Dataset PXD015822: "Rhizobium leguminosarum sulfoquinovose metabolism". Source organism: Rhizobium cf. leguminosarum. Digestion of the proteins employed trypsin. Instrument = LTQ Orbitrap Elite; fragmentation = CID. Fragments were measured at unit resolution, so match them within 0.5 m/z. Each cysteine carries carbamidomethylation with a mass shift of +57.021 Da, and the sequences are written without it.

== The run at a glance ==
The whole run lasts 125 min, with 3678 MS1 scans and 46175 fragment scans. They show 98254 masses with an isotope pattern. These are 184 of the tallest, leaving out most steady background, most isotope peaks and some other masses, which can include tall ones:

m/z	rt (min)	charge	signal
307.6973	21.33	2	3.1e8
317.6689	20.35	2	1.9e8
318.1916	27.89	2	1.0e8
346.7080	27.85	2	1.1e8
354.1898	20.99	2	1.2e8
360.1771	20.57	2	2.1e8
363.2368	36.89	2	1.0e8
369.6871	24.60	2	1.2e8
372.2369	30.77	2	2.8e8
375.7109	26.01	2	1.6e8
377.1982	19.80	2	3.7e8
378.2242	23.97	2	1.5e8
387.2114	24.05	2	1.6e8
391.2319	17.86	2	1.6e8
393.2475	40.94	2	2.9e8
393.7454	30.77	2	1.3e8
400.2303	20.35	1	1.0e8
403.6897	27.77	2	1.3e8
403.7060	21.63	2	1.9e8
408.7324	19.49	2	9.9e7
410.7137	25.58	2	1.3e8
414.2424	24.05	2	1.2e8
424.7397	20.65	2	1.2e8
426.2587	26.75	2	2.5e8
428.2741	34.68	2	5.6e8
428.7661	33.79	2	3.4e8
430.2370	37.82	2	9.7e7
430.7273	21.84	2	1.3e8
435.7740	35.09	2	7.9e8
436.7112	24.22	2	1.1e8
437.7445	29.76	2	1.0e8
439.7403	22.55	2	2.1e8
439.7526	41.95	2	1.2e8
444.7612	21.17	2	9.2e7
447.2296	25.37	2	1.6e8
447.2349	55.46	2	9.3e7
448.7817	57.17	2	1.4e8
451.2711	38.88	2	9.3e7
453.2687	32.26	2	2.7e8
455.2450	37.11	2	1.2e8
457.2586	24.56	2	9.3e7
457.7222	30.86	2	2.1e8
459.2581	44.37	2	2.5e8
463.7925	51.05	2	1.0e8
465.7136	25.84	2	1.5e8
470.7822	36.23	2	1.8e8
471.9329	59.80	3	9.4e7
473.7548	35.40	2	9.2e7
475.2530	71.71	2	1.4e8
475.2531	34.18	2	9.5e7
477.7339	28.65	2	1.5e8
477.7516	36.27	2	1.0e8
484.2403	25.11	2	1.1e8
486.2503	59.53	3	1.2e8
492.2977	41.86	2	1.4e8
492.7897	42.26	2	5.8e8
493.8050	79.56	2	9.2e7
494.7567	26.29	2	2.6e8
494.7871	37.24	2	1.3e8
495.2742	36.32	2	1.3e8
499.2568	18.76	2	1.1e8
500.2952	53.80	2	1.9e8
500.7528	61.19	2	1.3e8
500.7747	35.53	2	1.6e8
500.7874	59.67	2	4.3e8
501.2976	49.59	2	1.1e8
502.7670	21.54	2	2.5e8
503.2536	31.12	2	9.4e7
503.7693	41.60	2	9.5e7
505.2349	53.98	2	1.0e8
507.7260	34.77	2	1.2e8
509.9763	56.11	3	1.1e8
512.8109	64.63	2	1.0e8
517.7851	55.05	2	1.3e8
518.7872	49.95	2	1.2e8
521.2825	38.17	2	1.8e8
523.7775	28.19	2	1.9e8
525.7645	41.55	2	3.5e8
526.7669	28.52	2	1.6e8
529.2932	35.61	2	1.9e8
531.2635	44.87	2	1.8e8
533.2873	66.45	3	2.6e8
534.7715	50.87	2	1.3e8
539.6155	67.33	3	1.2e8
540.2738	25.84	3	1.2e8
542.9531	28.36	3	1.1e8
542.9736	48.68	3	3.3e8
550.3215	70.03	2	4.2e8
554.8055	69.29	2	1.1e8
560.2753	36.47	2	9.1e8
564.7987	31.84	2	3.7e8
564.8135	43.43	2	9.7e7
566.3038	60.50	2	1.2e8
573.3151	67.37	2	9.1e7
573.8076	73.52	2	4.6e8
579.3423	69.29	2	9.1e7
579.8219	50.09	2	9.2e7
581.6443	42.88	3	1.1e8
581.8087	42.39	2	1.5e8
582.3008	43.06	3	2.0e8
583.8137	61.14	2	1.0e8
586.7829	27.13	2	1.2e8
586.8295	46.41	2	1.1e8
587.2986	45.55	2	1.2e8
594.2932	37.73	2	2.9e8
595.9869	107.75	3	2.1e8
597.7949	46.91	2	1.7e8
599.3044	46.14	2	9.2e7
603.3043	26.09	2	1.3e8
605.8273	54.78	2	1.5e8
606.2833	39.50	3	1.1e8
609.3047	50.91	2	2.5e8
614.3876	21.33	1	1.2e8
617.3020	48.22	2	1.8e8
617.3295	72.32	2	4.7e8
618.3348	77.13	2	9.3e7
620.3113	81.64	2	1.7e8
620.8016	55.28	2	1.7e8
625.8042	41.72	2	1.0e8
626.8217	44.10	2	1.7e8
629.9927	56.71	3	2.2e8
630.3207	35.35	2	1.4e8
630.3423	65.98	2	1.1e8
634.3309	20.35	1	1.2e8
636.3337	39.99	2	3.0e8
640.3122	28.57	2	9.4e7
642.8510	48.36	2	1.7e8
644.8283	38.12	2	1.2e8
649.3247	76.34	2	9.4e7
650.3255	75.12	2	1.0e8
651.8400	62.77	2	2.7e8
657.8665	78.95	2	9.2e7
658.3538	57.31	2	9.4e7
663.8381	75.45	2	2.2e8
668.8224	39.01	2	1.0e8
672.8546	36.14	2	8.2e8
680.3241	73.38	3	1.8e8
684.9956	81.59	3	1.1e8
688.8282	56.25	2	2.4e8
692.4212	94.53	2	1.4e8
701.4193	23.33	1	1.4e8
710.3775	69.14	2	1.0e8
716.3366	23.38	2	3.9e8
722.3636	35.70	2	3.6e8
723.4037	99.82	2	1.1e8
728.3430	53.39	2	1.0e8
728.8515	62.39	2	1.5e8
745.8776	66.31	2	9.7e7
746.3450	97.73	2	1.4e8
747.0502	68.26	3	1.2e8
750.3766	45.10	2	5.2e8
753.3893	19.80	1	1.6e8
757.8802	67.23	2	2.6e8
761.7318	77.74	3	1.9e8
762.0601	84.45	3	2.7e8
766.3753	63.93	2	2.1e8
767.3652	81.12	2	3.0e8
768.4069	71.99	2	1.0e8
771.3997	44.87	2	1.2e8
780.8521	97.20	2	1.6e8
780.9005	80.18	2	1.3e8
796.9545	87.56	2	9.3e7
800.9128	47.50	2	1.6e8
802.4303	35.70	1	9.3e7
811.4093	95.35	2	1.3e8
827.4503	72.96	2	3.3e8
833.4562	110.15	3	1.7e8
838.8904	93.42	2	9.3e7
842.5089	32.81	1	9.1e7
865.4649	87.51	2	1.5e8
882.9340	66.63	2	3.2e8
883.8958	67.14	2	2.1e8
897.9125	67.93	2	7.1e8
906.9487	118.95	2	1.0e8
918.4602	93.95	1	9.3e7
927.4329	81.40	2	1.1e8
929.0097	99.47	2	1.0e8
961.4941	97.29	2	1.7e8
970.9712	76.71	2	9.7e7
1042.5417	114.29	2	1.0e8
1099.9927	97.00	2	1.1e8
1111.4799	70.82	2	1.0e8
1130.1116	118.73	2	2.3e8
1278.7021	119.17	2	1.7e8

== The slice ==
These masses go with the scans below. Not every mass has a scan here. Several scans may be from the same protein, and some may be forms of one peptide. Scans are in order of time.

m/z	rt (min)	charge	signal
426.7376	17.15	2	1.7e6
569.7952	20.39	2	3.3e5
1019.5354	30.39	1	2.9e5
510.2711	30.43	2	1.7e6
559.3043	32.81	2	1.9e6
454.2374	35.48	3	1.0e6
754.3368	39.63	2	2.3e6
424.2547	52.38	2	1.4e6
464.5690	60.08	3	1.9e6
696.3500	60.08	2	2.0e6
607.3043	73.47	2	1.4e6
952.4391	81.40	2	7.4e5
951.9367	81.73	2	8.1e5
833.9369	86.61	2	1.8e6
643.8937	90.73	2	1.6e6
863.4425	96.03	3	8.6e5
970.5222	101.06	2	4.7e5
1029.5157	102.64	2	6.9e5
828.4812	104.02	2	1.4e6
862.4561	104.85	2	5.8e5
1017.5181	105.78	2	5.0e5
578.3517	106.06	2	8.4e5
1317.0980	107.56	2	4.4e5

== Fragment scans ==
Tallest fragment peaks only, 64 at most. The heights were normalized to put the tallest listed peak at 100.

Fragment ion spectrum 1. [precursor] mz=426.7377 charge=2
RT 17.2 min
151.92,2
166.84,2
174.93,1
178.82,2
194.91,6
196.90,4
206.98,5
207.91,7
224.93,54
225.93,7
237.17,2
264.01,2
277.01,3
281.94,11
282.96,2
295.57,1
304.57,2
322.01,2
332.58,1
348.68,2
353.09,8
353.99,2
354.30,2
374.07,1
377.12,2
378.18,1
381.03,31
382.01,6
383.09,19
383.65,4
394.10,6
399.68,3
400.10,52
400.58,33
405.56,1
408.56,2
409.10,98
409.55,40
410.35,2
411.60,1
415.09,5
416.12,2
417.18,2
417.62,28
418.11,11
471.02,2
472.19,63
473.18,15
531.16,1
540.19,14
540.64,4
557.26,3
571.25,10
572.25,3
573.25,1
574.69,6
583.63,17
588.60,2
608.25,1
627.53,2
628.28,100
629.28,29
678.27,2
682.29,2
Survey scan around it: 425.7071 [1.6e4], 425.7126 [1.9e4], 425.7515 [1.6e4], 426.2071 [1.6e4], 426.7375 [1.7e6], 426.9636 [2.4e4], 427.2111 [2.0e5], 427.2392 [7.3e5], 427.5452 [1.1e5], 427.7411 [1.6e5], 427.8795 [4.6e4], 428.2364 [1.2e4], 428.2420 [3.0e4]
Annotated peaks: y4 472.19, y5 +V 571.25, y6 +G 628.28, y7^2 +H 383.09, b2 +SH 224.93, b3 +G 281.94, b4 +V 381.03, b2-18 206.98, a2 196.90, a4 353.09, parent-18^2 417.62, b4 isotope 382.01, y4 isotope 473.18, y5 isotope 572.25, y6 isotope 629.28
Sequence: SHGVPVTR (probable)
Protein: Alpha-D-ribose 1-methylphosphonate 5-triphosphate diphosphatase (HLI17_27960, A0A7Y2W8T5, Rhizobium laguerreae)

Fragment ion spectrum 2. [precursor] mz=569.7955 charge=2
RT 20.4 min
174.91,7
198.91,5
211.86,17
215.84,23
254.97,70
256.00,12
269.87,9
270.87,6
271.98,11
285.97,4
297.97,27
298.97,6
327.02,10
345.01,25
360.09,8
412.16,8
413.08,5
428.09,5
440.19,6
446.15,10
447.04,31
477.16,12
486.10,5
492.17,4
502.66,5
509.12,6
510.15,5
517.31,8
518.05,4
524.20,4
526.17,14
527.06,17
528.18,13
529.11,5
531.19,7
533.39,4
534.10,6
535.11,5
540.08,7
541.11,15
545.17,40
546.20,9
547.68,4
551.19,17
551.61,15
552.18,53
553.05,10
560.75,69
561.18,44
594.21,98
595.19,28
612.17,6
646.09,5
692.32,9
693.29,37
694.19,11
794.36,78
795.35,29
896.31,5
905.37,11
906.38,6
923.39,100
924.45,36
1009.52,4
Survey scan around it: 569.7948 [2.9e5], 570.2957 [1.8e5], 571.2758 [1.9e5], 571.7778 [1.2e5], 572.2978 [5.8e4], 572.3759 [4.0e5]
Annotated peaks: y1 +R 174.91, y3 +NA 360.09, y4 +S 447.04, y5 +F 594.21, y6 +V 693.29, y7 +T 794.36, y8 +E 923.39, y9^2 +K 526.17, b3 +SKE 345.01, b4 +T 446.15, b5 +V 545.17, b6 +F 692.32, y8-18 905.37, b2-17 198.91, b3-18 327.02, b4-18 428.09, parent-18^2 560.75, b5 isotope 546.20, y5 isotope 595.19, y6 isotope 694.19, y7 isotope 795.35, y8 isotope 924.45
Sequence: SKETVFSNAR (secure)
Protein: Alpha-D-ribose 1-methylphosphonate 5-triphosphate diphosphatase (HLI17_27960, A0A7Y2W8T5, Rhizobium laguerreae)

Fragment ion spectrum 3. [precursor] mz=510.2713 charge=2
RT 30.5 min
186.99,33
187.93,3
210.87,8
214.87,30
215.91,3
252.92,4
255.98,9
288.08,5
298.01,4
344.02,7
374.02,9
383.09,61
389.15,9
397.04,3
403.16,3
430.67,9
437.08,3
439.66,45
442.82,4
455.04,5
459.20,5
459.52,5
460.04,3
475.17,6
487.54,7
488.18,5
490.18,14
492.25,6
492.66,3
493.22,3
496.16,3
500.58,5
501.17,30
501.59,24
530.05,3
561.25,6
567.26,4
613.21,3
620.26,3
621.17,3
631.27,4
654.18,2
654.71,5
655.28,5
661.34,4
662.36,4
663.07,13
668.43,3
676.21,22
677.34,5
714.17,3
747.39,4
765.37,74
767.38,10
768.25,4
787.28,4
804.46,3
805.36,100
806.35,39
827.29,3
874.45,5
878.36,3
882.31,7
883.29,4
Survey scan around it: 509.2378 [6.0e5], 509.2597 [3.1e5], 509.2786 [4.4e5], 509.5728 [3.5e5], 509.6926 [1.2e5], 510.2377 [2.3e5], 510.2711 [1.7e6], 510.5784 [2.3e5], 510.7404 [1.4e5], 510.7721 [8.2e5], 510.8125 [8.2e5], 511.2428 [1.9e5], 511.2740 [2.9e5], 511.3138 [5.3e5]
Annotated peaks: y2 +IR 288.08, y3 +T 389.15, y4 +T 490.18, y5 +A 561.25, y6 +D 676.21, y7 +E 805.36, b2 +TL 214.87, b3 +E 344.02, b4 +D 459.20, b5 +A 530.05, b6 +T 631.27, y7-18 787.28, b6-18 613.21, b7-18 714.17, b8-18 827.29, a2 186.99, parent-18^2 501.17, y6 isotope 677.34, y7 isotope 806.35
Sequence: TLEDATTIR (secure)
Protein: NADH:ubiquinone reductase (non-electrogenic) (A4A59_06145, A0A154I7Z2, Rhizobium leguminosarum)

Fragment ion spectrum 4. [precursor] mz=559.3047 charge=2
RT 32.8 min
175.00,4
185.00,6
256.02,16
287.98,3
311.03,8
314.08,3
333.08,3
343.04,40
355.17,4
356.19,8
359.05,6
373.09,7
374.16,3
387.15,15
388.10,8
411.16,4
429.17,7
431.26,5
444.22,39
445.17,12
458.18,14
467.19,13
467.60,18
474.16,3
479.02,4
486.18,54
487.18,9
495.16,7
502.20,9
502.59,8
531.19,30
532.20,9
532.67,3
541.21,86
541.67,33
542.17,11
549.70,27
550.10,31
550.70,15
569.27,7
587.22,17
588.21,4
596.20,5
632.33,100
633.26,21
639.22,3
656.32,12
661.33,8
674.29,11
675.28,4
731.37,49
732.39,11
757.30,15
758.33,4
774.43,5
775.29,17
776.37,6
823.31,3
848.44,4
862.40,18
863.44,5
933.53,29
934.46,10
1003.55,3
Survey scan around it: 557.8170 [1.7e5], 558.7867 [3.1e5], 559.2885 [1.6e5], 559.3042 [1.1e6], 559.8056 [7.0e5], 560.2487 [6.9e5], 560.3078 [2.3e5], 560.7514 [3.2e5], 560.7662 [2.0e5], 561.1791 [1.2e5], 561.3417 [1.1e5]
Annotated peaks: y1 +R 175.00, y3 +PA 343.04, y4 +T 444.22, y5 +S 531.19, y6 +T 632.33, y7 +V 731.37, y8 +M 862.40, y9 +A 933.53, y9^2 467.19, b2 +AI 185.00, b3 +A 256.02, b4 +M 387.15, b5 +V 486.18, b6 +T 587.22, b7 +S 674.29, b8 +T 775.29, b6-18 569.27, b7-18 656.32, b8-18 757.30, a4 359.05, a5 or y9-18^2 458.18, parent-18^2 550.10, y4 isotope 445.17, b5 isotope 487.18, y5 isotope 532.20, b6 isotope 588.21, y6 isotope 633.26, b7 isotope 675.28, y7 isotope 732.39, b8 isotope 776.37, y8 isotope 863.44, y9 isotope 934.46
Sequence: AIAMVTSTPAR (secure)
Protein: Alpha-D-ribose 1-methylphosphonate 5-triphosphate diphosphatase (HLI17_27960, A0A7Y2W8T5, Rhizobium laguerreae)

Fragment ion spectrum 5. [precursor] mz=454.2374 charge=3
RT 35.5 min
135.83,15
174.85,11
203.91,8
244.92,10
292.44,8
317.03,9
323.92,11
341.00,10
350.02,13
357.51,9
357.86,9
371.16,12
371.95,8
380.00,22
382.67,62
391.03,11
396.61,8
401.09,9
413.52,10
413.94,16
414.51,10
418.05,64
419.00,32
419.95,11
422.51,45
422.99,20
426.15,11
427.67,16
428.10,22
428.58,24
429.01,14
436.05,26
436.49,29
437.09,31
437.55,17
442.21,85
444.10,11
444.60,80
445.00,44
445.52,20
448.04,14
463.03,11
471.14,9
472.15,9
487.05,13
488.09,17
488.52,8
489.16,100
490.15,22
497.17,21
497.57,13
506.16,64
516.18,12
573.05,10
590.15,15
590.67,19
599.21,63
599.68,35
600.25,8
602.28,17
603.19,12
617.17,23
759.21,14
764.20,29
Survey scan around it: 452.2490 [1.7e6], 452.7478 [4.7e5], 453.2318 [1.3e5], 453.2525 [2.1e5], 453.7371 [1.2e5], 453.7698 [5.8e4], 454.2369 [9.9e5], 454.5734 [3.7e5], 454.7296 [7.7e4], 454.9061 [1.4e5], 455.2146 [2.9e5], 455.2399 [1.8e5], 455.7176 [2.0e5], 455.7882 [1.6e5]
Annotated peaks: y3 +IGK 317.03, y4 +T 418.05, y5 +A 489.16, y6 +L 602.28, y10^2 506.16, y11^2 +W 599.21, b2 +YW 350.02, b6 759.21, b7^2 +L 437.09, y5 isotope 490.15
Sequence: YWHQGSLATIGK (secure)
Protein: NADH:ubiquinone reductase (non-electrogenic) (A4A59_06145, A0A154I7Z2, Rhizobium leguminosarum)

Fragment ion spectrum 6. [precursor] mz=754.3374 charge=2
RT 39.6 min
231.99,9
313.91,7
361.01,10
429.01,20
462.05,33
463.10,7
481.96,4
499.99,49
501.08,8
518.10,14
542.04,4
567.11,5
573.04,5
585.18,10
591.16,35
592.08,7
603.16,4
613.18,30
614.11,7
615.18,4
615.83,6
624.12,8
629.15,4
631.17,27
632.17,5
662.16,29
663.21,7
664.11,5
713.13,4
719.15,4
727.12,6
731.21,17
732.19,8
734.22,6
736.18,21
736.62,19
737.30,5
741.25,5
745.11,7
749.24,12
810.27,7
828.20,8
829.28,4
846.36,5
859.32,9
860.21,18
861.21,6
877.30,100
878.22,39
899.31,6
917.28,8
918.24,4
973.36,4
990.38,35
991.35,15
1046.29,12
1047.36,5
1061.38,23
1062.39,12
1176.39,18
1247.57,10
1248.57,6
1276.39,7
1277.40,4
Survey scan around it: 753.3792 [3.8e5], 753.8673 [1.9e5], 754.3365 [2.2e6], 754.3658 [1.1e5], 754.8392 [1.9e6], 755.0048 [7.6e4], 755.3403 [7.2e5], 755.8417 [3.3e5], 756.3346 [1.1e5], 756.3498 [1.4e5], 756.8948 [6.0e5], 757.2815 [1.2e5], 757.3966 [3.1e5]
Annotated peaks: y2 +GR 231.99, y3 +E 361.01, y4 +T 462.05, y5 +E 591.16, y6 +A 662.16, y7 +S 749.24, y8 +Q 877.30, y9 +I 990.38, y10 +A 1061.38, y11 +D 1176.39, y12 +A 1247.57, b5 518.10, b6 +I 631.17, b8 +QS 846.36, b9 +A 917.28, b10 +E 1046.29, b12 +TE 1276.39, y8-18 859.32, y8-17 860.21, y9-17 973.36, b3-18 313.91, b4-18 429.01, b5-18 499.99, b6-18 613.18, b7-18 741.25, b8-18 828.20, b9-18 899.31, a6 603.16, y7-18 or a7 731.21, y4 isotope 463.10, y5 isotope 592.08, b6 isotope 632.17, y6 isotope 663.21, y8-17 isotope 861.21, y8 isotope 878.22, b9 isotope 918.24, y9 isotope 991.35, b10 isotope 1047.36, y10 isotope 1062.39, y12 isotope 1248.57, b12 isotope 1277.40
Sequence: EMADAIQSAETEGR (secure)
Protein: Alpha-D-ribose 1-methylphosphonate 5-triphosphate diphosphatase (HLI17_27960, A0A7Y2W8T5, Rhizobium laguerreae)

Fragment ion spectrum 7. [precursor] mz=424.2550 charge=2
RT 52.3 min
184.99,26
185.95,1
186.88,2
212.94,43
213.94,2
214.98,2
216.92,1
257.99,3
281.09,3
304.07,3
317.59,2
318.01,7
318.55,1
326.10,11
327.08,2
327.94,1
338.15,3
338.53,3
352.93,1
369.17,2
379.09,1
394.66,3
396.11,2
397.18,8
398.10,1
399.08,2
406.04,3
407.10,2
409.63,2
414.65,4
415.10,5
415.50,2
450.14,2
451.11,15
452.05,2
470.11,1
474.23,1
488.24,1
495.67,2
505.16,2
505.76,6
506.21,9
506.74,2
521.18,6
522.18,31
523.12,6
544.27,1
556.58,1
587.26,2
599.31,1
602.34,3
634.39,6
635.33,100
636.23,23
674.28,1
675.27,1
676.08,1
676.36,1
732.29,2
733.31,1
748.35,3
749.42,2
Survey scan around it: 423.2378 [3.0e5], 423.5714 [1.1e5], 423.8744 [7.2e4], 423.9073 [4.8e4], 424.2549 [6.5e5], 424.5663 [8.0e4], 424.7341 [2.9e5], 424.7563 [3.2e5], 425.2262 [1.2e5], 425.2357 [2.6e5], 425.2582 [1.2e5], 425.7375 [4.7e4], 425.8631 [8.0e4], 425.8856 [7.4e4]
Annotated peaks: y2 +ER 304.07, y3 +F 451.11, y4 +A 522.18, y5 +L 635.33, y6 +L 748.35, b2 +VL 212.94, b3 +L 326.10, b4 +A 397.18, a2 184.99, a4 369.17, b4 isotope 398.10, y3 isotope 452.05, y4 isotope 523.12, y5 isotope 636.23
Sequence: VLLAFER (secure)
Protein: a variant or close relative of NADH:ubiquinone reductase (non-electrogenic) (A4A59_06145, A0A154I7Z2, Rhizobium leguminosarum)

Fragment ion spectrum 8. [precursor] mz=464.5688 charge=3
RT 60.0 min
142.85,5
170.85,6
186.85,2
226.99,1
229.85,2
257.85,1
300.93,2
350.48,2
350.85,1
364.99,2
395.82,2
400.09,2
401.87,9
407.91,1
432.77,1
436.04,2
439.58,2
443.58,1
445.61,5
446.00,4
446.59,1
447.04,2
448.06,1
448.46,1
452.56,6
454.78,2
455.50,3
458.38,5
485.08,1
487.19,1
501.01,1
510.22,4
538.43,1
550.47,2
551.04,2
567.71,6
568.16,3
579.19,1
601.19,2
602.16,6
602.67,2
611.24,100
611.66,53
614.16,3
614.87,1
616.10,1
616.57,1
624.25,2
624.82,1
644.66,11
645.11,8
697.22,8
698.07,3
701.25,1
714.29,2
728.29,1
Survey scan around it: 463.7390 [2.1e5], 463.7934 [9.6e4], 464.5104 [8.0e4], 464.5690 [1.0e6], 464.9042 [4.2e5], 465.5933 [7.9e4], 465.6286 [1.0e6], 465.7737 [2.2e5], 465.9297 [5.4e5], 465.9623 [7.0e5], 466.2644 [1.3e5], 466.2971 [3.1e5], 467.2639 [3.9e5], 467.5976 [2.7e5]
Annotated peaks: y9^2 510.22, y10^2 +D 567.71, y11^2 +S 611.24, y7-17^2 or y11-18^3 401.87
Sequence: GLSDEAFAHFVAK (secure)
Protein: Alpha-D-ribose 1-methylphosphonate 5-triphosphate diphosphatase (HLI17_27960, A0A7Y2W8T5, Rhizobium laguerreae)

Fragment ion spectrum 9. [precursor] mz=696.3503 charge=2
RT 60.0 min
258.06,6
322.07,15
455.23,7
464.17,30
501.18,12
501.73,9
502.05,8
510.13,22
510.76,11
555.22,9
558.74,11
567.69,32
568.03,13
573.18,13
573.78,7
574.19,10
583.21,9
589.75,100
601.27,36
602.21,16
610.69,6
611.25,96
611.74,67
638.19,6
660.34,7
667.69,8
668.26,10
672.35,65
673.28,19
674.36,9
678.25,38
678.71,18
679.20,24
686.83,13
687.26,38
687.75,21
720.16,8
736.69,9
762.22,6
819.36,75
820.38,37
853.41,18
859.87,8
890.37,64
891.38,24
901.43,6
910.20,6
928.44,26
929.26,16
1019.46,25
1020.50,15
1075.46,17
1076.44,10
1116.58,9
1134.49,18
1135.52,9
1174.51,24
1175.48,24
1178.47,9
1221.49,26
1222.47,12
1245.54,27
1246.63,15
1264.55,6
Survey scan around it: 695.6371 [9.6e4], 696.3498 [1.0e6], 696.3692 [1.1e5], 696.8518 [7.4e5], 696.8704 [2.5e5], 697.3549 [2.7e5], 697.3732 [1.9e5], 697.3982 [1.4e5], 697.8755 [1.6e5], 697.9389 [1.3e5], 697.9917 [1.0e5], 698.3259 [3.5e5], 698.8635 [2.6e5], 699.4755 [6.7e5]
Same neutral mass as scan 8, in a different charge state and at about the same time. Recurring here: scan 8's y9^2, y10^2 and y11^2.
Annotated peaks: y4 464.17, y5 +H 601.27, y6 +A 672.35, y7 +F 819.36, y8 +A 890.37, y9 +E 1019.46, y9^2 510.13, y10 +D 1134.49, y10^2 567.69, y11 +S 1221.49, y11^2 611.25, y12^2 +L 667.69, b3 +GLS 258.06, b6 +DEA 573.18, b7 +F 720.16, b9 +AH 928.44, b10 +F 1075.46, b11 +V 1174.51, b12 +A 1245.54, y5-18 583.21, b6-18 555.22, b9-18 910.20, parent-18^2 687.26, y5 isotope 602.21, y6 isotope 673.28, y7 isotope 820.38, y8 isotope 891.38, b9 isotope 929.26, y9 isotope 1020.50, b10 isotope 1076.44, y10 isotope 1135.52, y11 isotope 1222.47, b12 isotope 1246.63
Sequence: GLSDEAFAHFVAK (secure)
Protein: Alpha-D-ribose 1-methylphosphonate 5-triphosphate diphosphatase (HLI17_27960, A0A7Y2W8T5, Rhizobium laguerreae)

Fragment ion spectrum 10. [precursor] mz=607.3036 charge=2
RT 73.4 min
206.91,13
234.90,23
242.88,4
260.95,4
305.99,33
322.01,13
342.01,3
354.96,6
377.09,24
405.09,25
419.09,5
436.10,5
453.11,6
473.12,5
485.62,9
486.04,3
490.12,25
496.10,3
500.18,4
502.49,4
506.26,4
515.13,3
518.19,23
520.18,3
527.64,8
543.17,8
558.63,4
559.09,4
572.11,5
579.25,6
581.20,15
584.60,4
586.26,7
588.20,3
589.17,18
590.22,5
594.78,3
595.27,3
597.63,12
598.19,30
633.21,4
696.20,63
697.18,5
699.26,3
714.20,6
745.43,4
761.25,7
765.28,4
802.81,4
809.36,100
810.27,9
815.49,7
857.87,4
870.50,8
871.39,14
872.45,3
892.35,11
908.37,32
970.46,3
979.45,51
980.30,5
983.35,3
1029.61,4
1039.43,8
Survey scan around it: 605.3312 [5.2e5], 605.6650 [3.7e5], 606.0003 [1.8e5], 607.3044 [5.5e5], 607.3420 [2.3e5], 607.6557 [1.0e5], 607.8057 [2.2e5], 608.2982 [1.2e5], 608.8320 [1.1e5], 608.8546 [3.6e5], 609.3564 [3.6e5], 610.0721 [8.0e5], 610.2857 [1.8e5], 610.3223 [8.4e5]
Annotated peaks: y2 +FR 322.01, y3 +M 453.11, y4 +Q 581.20, y5 +D 696.20, y6 +L 809.36, y7 +V 908.37, y8 +A 979.45, y8^2 490.12, b2 +YA 234.90, b3 +A 305.99, b4 +V 405.09, b5 +L 518.19, b6 +D 633.21, b7 +Q 761.25, b8 +M 892.35, b9 +F 1039.43, y3-17 436.10, b5-18 500.18, a2 206.91, a4 377.09, parent-18^2 598.19, y5 isotope 697.18, y6 isotope 810.27, y8 isotope 980.30
Sequence: YAAVLDQMFR (secure)
Protein: Acyl-homoserine-lactone synthase (A4U53_28020, A0A179BJM3, Rhizobium leguminosarum)

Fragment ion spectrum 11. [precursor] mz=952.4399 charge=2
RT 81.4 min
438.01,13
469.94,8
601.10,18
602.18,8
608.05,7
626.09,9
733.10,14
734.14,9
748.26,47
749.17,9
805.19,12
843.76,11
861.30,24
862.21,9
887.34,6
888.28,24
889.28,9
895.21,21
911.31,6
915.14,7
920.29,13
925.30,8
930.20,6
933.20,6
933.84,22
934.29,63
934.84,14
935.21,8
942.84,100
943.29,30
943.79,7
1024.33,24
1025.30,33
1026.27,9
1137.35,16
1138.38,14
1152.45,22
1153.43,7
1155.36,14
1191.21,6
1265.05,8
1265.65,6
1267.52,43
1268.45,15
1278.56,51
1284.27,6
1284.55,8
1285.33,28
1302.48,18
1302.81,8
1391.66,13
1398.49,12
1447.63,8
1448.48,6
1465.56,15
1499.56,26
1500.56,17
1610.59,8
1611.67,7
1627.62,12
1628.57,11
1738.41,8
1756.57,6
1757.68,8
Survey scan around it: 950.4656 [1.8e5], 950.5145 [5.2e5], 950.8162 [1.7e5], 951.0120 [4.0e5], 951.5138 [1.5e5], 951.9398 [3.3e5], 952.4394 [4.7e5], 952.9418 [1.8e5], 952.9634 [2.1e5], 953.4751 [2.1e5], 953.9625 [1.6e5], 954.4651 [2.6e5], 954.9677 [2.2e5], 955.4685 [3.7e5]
Annotated peaks: y3 +YQK 438.01, y4 +Y 601.10, y5 +F 748.26, y6 +I 861.30, y8 +QY 1152.45, y9 +D 1267.52, y10 +M 1398.49, y11 +T 1499.56, y12 +Q 1627.62, y13^2 +F 888.28, b9 1155.36, b10 +F 1302.48, b11 +Y 1465.56, b13 +YQ 1756.57, y13-17 1757.68, b6-18 733.10, b8-17 1025.30, b9-18 1137.35, b10-18 1284.55, b11-18 1447.63, a5 608.05, y7 or b8-18 1024.33, b12-18 or y12-17 1610.59, parent-18^2 942.84, y4 isotope 602.18, y5 isotope 749.17, b8-17 isotope 1026.27, y8 isotope 1153.43, y9 isotope 1268.45, y11 isotope 1500.56
Sequence: QFQTMDQYIFYYQK via the M+1 peak (secure)
Protein: Alpha-D-ribose 1-methylphosphonate 5-triphosphate diphosphatase (HLI17_27960, A0A7Y2W8T5, Rhizobium laguerreae)

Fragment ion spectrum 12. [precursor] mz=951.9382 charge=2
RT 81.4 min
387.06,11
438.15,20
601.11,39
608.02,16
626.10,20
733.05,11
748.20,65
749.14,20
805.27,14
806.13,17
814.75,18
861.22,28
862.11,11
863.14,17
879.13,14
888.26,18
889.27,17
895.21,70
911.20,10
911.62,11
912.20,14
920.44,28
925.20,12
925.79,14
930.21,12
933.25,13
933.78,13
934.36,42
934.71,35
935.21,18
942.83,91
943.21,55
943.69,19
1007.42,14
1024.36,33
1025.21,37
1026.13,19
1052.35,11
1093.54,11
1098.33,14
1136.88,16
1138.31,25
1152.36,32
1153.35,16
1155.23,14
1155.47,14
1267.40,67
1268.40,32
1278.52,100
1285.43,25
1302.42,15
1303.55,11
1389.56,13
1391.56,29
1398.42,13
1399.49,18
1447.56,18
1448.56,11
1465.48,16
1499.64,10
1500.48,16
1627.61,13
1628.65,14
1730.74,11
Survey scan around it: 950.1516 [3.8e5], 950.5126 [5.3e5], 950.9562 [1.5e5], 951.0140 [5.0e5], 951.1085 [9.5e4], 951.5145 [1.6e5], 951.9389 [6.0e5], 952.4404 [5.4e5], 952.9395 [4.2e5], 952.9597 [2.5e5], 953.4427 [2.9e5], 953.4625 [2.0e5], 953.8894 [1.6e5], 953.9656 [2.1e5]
Annotated peaks: y3 +YQK 438.15, y4 +Y 601.11, y5 +F 748.20, y7 +YI 1024.36, y8 +Q 1152.36, y9 +D 1267.40, y10 +M 1398.42, y11 +T 1499.64, y12 +Q 1627.61, b7 879.13, b9 +YI 1155.23, b10 +F 1302.42, b11 +Y 1465.48, b3-17 387.06, b6-18 733.05, b8-17 1025.21, b9-17 1138.31, b10-17 1285.43, b11-18 1447.56, y6 or b7-18 861.22, parent-18^2 942.83, y5 isotope 749.14, b8-17 isotope 1026.13, y8 isotope 1153.35, y9 isotope 1268.40, b10 isotope 1303.55, b11-18 isotope 1448.56, y12 isotope 1628.65
Sequence: QFQTMDQYIFYYQK (secure)
Protein: Alpha-D-ribose 1-methylphosphonate 5-triphosphate diphosphatase (HLI17_27960, A0A7Y2W8T5, Rhizobium laguerreae)

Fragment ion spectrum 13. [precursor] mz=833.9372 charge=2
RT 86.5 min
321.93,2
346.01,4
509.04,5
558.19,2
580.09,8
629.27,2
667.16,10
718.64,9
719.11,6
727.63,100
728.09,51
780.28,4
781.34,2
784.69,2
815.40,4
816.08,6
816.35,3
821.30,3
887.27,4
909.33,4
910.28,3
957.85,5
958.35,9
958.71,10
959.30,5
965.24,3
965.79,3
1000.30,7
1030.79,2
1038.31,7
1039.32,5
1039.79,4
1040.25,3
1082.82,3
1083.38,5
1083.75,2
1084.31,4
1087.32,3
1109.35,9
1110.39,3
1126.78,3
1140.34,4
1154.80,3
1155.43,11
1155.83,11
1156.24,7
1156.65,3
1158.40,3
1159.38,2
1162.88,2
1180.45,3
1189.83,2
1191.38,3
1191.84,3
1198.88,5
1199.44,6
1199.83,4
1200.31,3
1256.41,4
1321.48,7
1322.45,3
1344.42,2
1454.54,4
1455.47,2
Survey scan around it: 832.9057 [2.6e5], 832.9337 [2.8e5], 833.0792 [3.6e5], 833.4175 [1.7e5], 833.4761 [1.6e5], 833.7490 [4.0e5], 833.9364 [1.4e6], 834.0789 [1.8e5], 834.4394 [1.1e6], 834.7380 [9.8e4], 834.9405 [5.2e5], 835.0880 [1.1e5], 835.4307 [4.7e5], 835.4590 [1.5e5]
Annotated peaks: y3 +AQK 346.01, y4 +Y 509.04, y5 +A 580.09, y6 +S 667.16, y7 +L 780.28, y8 +E 909.33, y9 +E 1038.31, y10 +A 1109.35, y11 +F 1256.41, y13 +PT 1454.54, y13^2 727.63, b5 558.19, b6 +A 629.27, b8 +EE 887.27, b9 +L 1000.30, b10 +S 1087.32, b11 +A 1158.40, b12 +Y 1321.48, y13-18^2 718.64, b11-18 1140.34, y7 isotope 781.34, y8 isotope 910.28, y9 isotope 1039.32, y10 isotope 1110.39, b11 isotope 1159.38, b12 isotope 1322.45, y13 isotope 1455.47
Sequence: VLPTFAEELSAYAQK (secure)
Protein: NADH:ubiquinone reductase (non-electrogenic) (A4A59_06145, A0A154I7Z2, Rhizobium leguminosarum)

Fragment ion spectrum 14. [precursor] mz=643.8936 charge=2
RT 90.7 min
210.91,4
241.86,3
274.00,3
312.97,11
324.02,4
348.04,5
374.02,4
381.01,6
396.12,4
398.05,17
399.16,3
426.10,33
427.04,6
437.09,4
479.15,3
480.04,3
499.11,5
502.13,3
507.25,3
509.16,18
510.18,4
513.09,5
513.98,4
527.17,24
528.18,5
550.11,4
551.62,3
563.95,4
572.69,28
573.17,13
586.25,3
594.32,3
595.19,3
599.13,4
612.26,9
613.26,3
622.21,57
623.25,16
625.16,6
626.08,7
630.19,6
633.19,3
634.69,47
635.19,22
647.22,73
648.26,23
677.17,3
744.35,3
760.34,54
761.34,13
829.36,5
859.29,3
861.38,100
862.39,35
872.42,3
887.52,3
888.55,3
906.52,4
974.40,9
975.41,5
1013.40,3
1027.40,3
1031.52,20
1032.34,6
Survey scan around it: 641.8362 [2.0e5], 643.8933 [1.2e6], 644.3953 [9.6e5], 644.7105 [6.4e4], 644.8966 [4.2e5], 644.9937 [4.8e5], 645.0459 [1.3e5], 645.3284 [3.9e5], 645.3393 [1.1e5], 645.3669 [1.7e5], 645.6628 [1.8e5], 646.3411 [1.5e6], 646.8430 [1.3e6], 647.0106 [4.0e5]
Annotated peaks: y2 +VR 274.00, y3 +Y 437.09, y4 +L 550.11, y5 +P 647.22, y6 +L 760.34, y7 +T 861.38, y8 +L 974.40, y9 +G 1031.52, y10^2 +L 572.69, b4 312.97, b5 +L 426.10, b6 +T 527.17, y5-17 630.19, b6-18 509.16, b7-18 622.21, a5 398.05, a7 612.26, parent-18^2 634.69, b5 isotope 427.04, b6-18 isotope 510.18, b6 isotope 528.18, b7-18 isotope 623.25, y5 isotope 648.26, y6 isotope 761.34, y7 isotope 862.39, y8 isotope 975.41, y9 isotope 1032.34
Sequence: AALGLTLPLYVR (secure)
Protein: Acyl-homoserine-lactone synthase (A4U53_28020, A0A179BJM3, Rhizobium leguminosarum)

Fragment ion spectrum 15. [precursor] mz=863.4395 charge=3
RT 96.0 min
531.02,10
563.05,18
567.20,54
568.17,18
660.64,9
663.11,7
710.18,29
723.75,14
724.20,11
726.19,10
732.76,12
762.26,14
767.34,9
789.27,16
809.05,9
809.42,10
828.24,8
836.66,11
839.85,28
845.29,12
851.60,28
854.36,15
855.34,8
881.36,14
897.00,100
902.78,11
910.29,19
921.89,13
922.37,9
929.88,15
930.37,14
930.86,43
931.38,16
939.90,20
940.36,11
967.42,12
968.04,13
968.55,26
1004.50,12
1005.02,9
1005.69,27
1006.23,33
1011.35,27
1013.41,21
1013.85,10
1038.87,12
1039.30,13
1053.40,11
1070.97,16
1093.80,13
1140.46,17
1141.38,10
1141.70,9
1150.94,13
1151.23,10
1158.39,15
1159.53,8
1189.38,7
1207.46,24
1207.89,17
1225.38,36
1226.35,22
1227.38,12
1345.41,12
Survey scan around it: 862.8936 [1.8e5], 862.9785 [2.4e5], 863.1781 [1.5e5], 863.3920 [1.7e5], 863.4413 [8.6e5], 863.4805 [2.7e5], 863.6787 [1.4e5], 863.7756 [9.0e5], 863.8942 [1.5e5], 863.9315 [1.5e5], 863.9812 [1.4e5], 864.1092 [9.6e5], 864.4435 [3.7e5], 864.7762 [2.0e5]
Annotated peaks: y4 563.05, y5 +F 710.18, y6 +V 809.42, y7 +T 910.29, y8 +T 1011.35, b13^2 660.64, b15^2 +SG 732.76, b16^2 +I 789.27, b17^2 +T 839.85, b20^2 +TVF 1013.41, b21^2 +D 1070.97, b22^2 +C 1150.94, b23^2 +L 1207.46, b19-18^2 930.86
Sequence: TAAIQAHDAQIVTSGITTVFDCLR (probable)
Protein: Alpha-D-ribose 1-methylphosphonate 5-triphosphate diphosphatase (HLI17_27960, A0A7Y2W8T5, Rhizobium laguerreae)

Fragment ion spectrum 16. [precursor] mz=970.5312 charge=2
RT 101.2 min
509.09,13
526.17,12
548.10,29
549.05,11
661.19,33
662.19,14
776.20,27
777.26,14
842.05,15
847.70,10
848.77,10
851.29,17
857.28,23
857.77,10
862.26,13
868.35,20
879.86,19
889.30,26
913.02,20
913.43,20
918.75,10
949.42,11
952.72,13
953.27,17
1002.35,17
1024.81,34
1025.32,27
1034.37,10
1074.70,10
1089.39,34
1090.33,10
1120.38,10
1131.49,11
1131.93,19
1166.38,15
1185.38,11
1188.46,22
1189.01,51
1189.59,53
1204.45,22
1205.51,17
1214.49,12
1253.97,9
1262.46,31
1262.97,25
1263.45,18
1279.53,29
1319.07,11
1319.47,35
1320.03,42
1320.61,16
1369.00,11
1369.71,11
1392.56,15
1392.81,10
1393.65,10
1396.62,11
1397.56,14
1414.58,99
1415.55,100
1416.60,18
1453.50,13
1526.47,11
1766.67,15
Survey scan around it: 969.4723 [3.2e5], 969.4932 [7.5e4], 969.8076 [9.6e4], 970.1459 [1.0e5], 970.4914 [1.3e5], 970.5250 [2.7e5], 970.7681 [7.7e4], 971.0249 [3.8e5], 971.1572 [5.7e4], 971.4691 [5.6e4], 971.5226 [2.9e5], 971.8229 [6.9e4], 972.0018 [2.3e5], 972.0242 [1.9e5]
Annotated peaks: y6 548.10, y7 +L 661.19, y8 +D 776.20, y9 +L 889.30, y10 +L 1002.35, y11 +S 1089.39, y12 +D 1204.45, y14 +PI 1414.58, y17^2 +GNQ 857.28, b5 526.17, b8 +PID 851.29, b12 1279.53, b13 +L 1392.56, y14-18 1396.62, y14-17 1397.56, b5-17 509.09, b10-17 1034.37, b12-17 1262.46, y6 isotope 549.05, y7 isotope 662.19, y8 isotope 777.26, y11 isotope 1090.33, y12 isotope 1205.51, y14 isotope 1415.55
Sequence: LLGNQPIDSLLDLGTGTGR (probable)
Protein: ArsR family transcriptional regulator (EV131_102489, A0A1S9GS71, Rhizobium laguerreae)

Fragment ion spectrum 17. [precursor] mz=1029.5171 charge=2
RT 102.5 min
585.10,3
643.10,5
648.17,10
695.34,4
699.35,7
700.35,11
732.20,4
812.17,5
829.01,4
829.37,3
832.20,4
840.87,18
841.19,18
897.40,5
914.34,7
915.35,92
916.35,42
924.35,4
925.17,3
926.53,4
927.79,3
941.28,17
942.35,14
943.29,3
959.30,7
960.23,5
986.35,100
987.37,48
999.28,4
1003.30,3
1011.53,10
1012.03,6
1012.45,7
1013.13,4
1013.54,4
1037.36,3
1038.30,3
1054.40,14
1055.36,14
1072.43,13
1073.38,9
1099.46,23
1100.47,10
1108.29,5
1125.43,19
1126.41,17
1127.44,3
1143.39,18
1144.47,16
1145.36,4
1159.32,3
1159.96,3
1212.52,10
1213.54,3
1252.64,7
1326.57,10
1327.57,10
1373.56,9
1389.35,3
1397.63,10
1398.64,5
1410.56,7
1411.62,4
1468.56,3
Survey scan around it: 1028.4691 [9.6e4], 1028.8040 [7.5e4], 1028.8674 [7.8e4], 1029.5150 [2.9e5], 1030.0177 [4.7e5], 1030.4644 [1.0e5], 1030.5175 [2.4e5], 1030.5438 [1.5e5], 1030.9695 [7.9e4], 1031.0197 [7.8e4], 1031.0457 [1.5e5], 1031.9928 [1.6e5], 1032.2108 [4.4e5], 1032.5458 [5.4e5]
Annotated peaks: y5 648.17, y8 +PGI 915.35, y9 +A 986.35, y10 +I 1099.46, y11 +L 1212.52, y12 +N 1326.57, y13 +A 1397.63, y13^2 699.35, y16^2 +PDA 840.87, y17^2 +F 914.34, b7 732.20, b9 +NL 959.30, b10 +I 1072.43, b11 +A 1143.39, b14 +PGI 1410.56, y8-18 897.40, b6-18 643.10, b9-18 941.28, b10-18 1054.40, b11-18 1125.43, y8 isotope 916.35, b9 isotope 960.23, y9 isotope 987.37, b10 isotope 1073.38, y10 isotope 1100.47, b11 isotope 1144.47, y11 isotope 1213.54, y12 isotope 1327.57, y13 isotope 1398.64, b14 isotope 1411.62
Sequence: ETFPDAANLIAPGIWEGTR (secure)
Protein: Acyl-homoserine-lactone synthase (A4U53_28020, A0A179BJM3, Rhizobium leguminosarum)

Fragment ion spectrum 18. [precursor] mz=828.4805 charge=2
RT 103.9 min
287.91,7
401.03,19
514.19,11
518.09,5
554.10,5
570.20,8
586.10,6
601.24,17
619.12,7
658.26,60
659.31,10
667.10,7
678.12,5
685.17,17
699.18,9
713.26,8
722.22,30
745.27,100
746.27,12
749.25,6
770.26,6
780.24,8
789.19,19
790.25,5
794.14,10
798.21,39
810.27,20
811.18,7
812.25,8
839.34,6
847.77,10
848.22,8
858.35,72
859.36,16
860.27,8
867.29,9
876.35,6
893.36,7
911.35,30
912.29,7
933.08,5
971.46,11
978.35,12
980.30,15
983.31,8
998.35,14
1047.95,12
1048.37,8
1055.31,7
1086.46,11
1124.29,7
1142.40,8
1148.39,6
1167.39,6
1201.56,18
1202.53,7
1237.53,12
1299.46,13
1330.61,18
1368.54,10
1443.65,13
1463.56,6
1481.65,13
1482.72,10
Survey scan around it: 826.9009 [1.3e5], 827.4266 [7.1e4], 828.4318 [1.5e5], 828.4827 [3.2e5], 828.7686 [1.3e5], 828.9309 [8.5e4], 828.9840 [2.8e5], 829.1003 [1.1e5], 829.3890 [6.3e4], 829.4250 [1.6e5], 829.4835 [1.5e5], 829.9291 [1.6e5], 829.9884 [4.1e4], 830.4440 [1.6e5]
Annotated peaks: y2 +IR 287.91, y3 +L 401.03, y4 +I 514.19, y5 +S 601.24, y6 +G 658.26, y7 +S 745.27, y8 +L 858.35, y9 +I 971.46, y10 +D 1086.46, y11 +D 1201.56, y12 +E 1330.61, y13 +L 1443.65, y13^2 722.22, b5 570.20, b6 +D 685.17, b7 +I 798.21, b8 +L 911.35, b9 +S 998.35, b10 +G 1055.31, b11 +S 1142.40, b13 +IL 1368.54, b14 +I 1481.65, y13-18^2 713.26, b6-18 667.10, b7-18 780.24, b8-18 893.36, b9-18 980.30, b11-18 1124.29, b12-18 1237.53, b14-18 1463.56, a7 770.26, y6 isotope 659.31, y7 isotope 746.27, y8 isotope 859.36, b8 isotope 912.29, y11 isotope 1202.53, b14 isotope 1482.72
Sequence: IVLEDDILSGSILIR (secure)
Protein: Alpha-D-ribose 1-methylphosphonate 5-triphosphate diphosphatase (HLI17_27960, A0A7Y2W8T5, Rhizobium laguerreae)

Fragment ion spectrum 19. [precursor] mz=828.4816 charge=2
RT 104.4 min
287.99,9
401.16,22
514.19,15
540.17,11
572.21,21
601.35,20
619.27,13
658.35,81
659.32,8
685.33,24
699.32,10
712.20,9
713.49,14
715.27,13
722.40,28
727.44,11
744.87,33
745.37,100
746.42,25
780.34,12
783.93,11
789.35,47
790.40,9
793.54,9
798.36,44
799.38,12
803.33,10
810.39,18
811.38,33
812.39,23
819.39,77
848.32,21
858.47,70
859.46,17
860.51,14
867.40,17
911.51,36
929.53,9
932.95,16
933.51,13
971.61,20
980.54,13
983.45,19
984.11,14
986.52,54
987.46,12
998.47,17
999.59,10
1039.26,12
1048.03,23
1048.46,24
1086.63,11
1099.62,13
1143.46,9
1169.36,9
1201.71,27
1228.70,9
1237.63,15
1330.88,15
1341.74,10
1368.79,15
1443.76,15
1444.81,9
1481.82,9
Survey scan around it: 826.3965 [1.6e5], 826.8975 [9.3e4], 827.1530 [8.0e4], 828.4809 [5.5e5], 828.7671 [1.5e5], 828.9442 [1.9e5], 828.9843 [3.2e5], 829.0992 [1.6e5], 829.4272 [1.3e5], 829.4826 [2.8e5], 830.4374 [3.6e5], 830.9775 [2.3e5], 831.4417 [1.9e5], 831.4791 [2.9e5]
Same precursor as scan 18. Recurring here: that scan's y6, y7, y8, y9, y10, y11, y13 and y13^2.
Annotated peaks: y3 +LIR 401.16, y4 +I 514.19, y5 +S 601.35, y6 +G 658.35, y7 +S 745.37, y8 +L 858.47, y9 +I 971.61, y10 +D 1086.63, y11 +D 1201.71, y13 +LE 1443.76, y13^2 722.40, b6 685.33, b7 +I 798.36, b8 +L 911.51, b9 +S 998.47, b13 1368.79, b14 +I 1481.82, y7-18 727.44, b7-18 780.34, b9-18 980.54, b12-18 1237.63, parent-18^2 819.39, y6 isotope 659.32, y7 isotope 746.42, b7 isotope 799.38, y8 isotope 859.46, b9 isotope 999.59, y13 isotope 1444.81
Sequence: IVLEDDILSGSILIR (secure)
Protein: Alpha-D-ribose 1-methylphosphonate 5-triphosphate diphosphatase (HLI17_27960, A0A7Y2W8T5, Rhizobium laguerreae)

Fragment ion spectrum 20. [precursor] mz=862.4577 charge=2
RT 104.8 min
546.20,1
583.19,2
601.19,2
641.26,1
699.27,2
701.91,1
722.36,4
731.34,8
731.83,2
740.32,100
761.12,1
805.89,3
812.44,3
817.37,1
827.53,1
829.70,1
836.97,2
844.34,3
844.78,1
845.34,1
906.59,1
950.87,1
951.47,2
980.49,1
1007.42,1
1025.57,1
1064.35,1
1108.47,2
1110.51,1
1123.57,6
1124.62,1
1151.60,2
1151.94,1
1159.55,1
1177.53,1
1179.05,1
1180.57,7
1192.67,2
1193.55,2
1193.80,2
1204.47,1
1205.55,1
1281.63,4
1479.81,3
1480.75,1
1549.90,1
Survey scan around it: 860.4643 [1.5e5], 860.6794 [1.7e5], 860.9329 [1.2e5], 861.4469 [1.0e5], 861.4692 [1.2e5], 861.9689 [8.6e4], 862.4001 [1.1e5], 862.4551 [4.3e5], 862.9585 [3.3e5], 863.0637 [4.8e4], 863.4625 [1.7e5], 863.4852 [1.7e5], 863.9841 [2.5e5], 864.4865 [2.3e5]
Annotated peaks: y6 812.44, y9 +PTL 1123.57, y10 +G 1180.57, y11 +T 1281.63, y13 +PT 1479.81, y13^2 740.32, y14^2 +M 805.89, y13-18^2 731.34, y9 isotope 1124.62, y13 isotope 1480.75
Sequence: LMPTTGPTLLYDVFR (secure)
Protein: Acyl-homoserine-lactone synthase (A4U53_28020, A0A179BJM3, Rhizobium leguminosarum)

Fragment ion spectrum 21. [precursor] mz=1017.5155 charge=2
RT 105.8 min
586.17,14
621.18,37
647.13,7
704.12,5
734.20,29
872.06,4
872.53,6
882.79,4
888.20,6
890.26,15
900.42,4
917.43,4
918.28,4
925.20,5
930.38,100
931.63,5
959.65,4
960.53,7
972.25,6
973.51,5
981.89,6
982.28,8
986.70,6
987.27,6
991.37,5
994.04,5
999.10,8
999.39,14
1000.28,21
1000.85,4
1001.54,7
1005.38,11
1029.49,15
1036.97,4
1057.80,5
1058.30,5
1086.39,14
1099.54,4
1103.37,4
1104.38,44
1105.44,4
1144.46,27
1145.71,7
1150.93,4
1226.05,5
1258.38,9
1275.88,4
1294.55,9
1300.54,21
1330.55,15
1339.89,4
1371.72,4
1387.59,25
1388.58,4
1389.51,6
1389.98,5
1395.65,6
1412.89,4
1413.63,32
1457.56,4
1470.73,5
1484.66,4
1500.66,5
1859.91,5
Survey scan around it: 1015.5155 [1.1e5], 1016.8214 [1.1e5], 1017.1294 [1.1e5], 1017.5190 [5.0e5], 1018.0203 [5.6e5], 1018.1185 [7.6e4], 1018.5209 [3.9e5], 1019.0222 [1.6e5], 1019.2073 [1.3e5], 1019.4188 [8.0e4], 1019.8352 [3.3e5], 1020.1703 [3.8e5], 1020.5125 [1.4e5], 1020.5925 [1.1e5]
Annotated peaks: y5 621.18, y6 +I 734.20, y8 +PV 930.38, y9 +V 1029.49, y10 +D 1144.46, y11 +W 1330.55, y12 +G 1387.59, y13 +L 1500.66, b6 647.13, b7 +G 704.12, b8 +W 890.26, b9 +D 1005.38, b10 +V 1104.38, b12 +PV 1300.54, b13 +I 1413.63, b14 +G 1470.73, b17 +PYE 1859.91, b9-18 987.27, b10-18 1086.39, b13-18 1395.65, b10 isotope 1105.44, y12 isotope 1388.58
Sequence: VFADTLGWDVPVIGPYER (secure)
Protein: Acyl-homoserine-lactone synthase (A4U53_28020, A0A179BJM3, Rhizobium leguminosarum)

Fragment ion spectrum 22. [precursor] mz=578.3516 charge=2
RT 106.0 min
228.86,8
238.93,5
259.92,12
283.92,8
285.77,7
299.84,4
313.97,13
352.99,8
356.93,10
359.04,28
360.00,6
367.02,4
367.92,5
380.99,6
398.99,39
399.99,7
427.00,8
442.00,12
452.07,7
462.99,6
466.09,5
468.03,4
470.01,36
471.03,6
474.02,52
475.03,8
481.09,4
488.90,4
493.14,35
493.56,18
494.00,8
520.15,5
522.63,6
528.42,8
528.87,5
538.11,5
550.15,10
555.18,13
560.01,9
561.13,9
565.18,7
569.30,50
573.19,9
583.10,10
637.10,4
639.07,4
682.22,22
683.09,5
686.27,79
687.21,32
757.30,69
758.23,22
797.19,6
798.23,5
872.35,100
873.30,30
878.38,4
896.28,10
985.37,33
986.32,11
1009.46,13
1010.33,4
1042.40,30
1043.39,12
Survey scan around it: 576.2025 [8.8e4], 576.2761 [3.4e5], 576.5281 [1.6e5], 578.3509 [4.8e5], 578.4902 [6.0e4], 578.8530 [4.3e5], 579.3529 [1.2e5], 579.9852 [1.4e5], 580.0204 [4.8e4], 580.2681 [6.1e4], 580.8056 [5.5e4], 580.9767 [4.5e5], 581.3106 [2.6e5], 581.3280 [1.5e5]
Annotated peaks: y2 +LK 259.92, y3 +V 359.04, y4 +D 474.02, y5 +V 573.19, y6 +L 686.27, y7 +A 757.30, y8 +D 872.35, y9 +L 985.37, y9^2 493.14, y10 +G 1042.40, b3 +LGL 283.92, b4 +D 398.99, b5 +A 470.01, b6 +L 583.10, b7 +V 682.22, b8 +D 797.19, b9 +V 896.28, b10 +L 1009.46, b4-18 380.99, b5-18 452.07, b6-18 565.18, b9-18 878.38, y5-18 or a6 555.18, parent-18^2 569.30, y3 isotope 360.00, b4 isotope 399.99, b5 isotope 471.03, y4 isotope 475.03, b7 isotope 683.09, y6 isotope 687.21, y7 isotope 758.23, y8 isotope 873.30, y9 isotope 986.32, b10 isotope 1010.33, y10 isotope 1043.39
Sequence: LGLDALVDVLK (secure)
Protein: ArsR family transcriptional regulator (EV131_102489, A0A1S9GS71, Rhizobium laguerreae)

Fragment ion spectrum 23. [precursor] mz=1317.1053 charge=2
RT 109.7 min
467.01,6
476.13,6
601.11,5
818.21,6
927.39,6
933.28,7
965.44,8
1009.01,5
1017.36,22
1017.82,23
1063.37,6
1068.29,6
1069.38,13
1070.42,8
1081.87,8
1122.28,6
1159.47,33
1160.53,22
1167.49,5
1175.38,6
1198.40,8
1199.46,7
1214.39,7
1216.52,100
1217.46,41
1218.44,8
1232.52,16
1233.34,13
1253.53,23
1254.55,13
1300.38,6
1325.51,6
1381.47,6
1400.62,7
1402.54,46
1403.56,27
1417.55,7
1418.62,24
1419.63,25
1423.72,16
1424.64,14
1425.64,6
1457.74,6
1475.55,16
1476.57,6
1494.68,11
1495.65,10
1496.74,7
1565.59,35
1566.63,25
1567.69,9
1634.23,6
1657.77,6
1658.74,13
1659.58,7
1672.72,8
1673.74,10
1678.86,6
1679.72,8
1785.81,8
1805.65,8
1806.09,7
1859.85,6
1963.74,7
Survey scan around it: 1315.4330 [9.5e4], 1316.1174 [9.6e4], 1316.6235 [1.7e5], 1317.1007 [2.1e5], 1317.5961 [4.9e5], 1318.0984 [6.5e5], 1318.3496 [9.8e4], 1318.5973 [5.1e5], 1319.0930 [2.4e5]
Annotated peaks: nothing assigned
Sequence: no confident match

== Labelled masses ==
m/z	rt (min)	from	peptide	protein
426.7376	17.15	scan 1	SHGVPVTR	Alpha-D-ribose 1-methylphosphonate 5-triphosphate diphosphatase (A0A7Y2W8T5)
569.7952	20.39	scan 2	SKETVFSNAR	Alpha-D-ribose 1-methylphosphonate 5-triphosphate diphosphatase (A0A7Y2W8T5)
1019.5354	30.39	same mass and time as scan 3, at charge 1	TLEDATTIR	NADH:ubiquinone reductase (non-electrogenic) (A0A154I7Z2)
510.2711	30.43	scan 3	TLEDATTIR	NADH:ubiquinone reductase (non-electrogenic) (A0A154I7Z2)
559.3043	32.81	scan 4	AIAMVTSTPAR	Alpha-D-ribose 1-methylphosphonate 5-triphosphate diphosphatase (A0A7Y2W8T5)
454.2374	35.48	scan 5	YWHQGSLATIGK	NADH:ubiquinone reductase (non-electrogenic) (A0A154I7Z2)
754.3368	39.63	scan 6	EMADAIQSAETEGR	Alpha-D-ribose 1-methylphosphonate 5-triphosphate diphosphatase (A0A7Y2W8T5)
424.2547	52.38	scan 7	VLLAFER	a variant or close relative of NADH:ubiquinone reductase (non-electrogenic) (A0A154I7Z2)
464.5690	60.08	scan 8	GLSDEAFAHFVAK	Alpha-D-ribose 1-methylphosphonate 5-triphosphate diphosphatase (A0A7Y2W8T5)
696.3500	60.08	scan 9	GLSDEAFAHFVAK	Alpha-D-ribose 1-methylphosphonate 5-triphosphate diphosphatase (A0A7Y2W8T5)
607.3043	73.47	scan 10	YAAVLDQMFR	Acyl-homoserine-lactone synthase (A0A179BJM3)
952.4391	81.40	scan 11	QFQTMDQYIFYYQK via the M+1 peak	Alpha-D-ribose 1-methylphosphonate 5-triphosphate diphosphatase (A0A7Y2W8T5)
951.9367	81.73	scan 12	QFQTMDQYIFYYQK	Alpha-D-ribose 1-methylphosphonate 5-triphosphate diphosphatase (A0A7Y2W8T5)
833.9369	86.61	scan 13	VLPTFAEELSAYAQK	NADH:ubiquinone reductase (non-electrogenic) (A0A154I7Z2)
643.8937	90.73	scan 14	AALGLTLPLYVR	Acyl-homoserine-lactone synthase (A0A179BJM3)
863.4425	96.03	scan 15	TAAIQAHDAQIVTSGITTVFDCLR	Alpha-D-ribose 1-methylphosphonate 5-triphosphate diphosphatase (A0A7Y2W8T5)
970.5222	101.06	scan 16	LLGNQPIDSLLDLGTGTGR	ArsR family transcriptional regulator (A0A1S9GS71)
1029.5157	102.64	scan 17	ETFPDAANLIAPGIWEGTR	Acyl-homoserine-lactone synthase (A0A179BJM3)
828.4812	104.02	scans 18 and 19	IVLEDDILSGSILIR	Alpha-D-ribose 1-methylphosphonate 5-triphosphate diphosphatase (A0A7Y2W8T5)
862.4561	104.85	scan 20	LMPTTGPTLLYDVFR	Acyl-homoserine-lactone synthase (A0A179BJM3)
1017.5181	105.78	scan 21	VFADTLGWDVPVIGPYER	Acyl-homoserine-lactone synthase (A0A179BJM3)
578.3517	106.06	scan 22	LGLDALVDVLK	ArsR family transcriptional regulator (A0A1S9GS71)
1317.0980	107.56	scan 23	unknown	-

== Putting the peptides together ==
- Scans 1, 2, 4, 6, 8, 9, 11, 12, 15, 18 and 19: 8 peptides of Alpha-D-ribose 1-methylphosphonate 5-triphosphate diphosphatase (HLI17_27960, A0A7Y2W8T5, Rhizobium laguerreae). These scans cover residues 2-26, 76-99, 115-128, 173-186, 189-201, 328-338 and 362-369 of its 379 residues.
- Scans 3, 5, 7 and 13: 4 peptides of NADH:ubiquinone reductase (non-electrogenic) (A4A59_06145, A0A154I7Z2, Rhizobium leguminosarum) or of its close relatives.
- Scans 10, 14, 17, 20 and 21: 5 peptides of Acyl-homoserine-lactone synthase (A4U53_28020, A0A179BJM3, Rhizobium leguminosarum). These scans cover residues 13-22, 27-44, 71-104 and 194-205 of its 221 residues.
- Scans 16 and 22: 2 peptides of ArsR family transcriptional regulator (EV131_102489, A0A1S9GS71, Rhizobium laguerreae). These scans cover residues 7-17 and 151-169 of its 341 residues.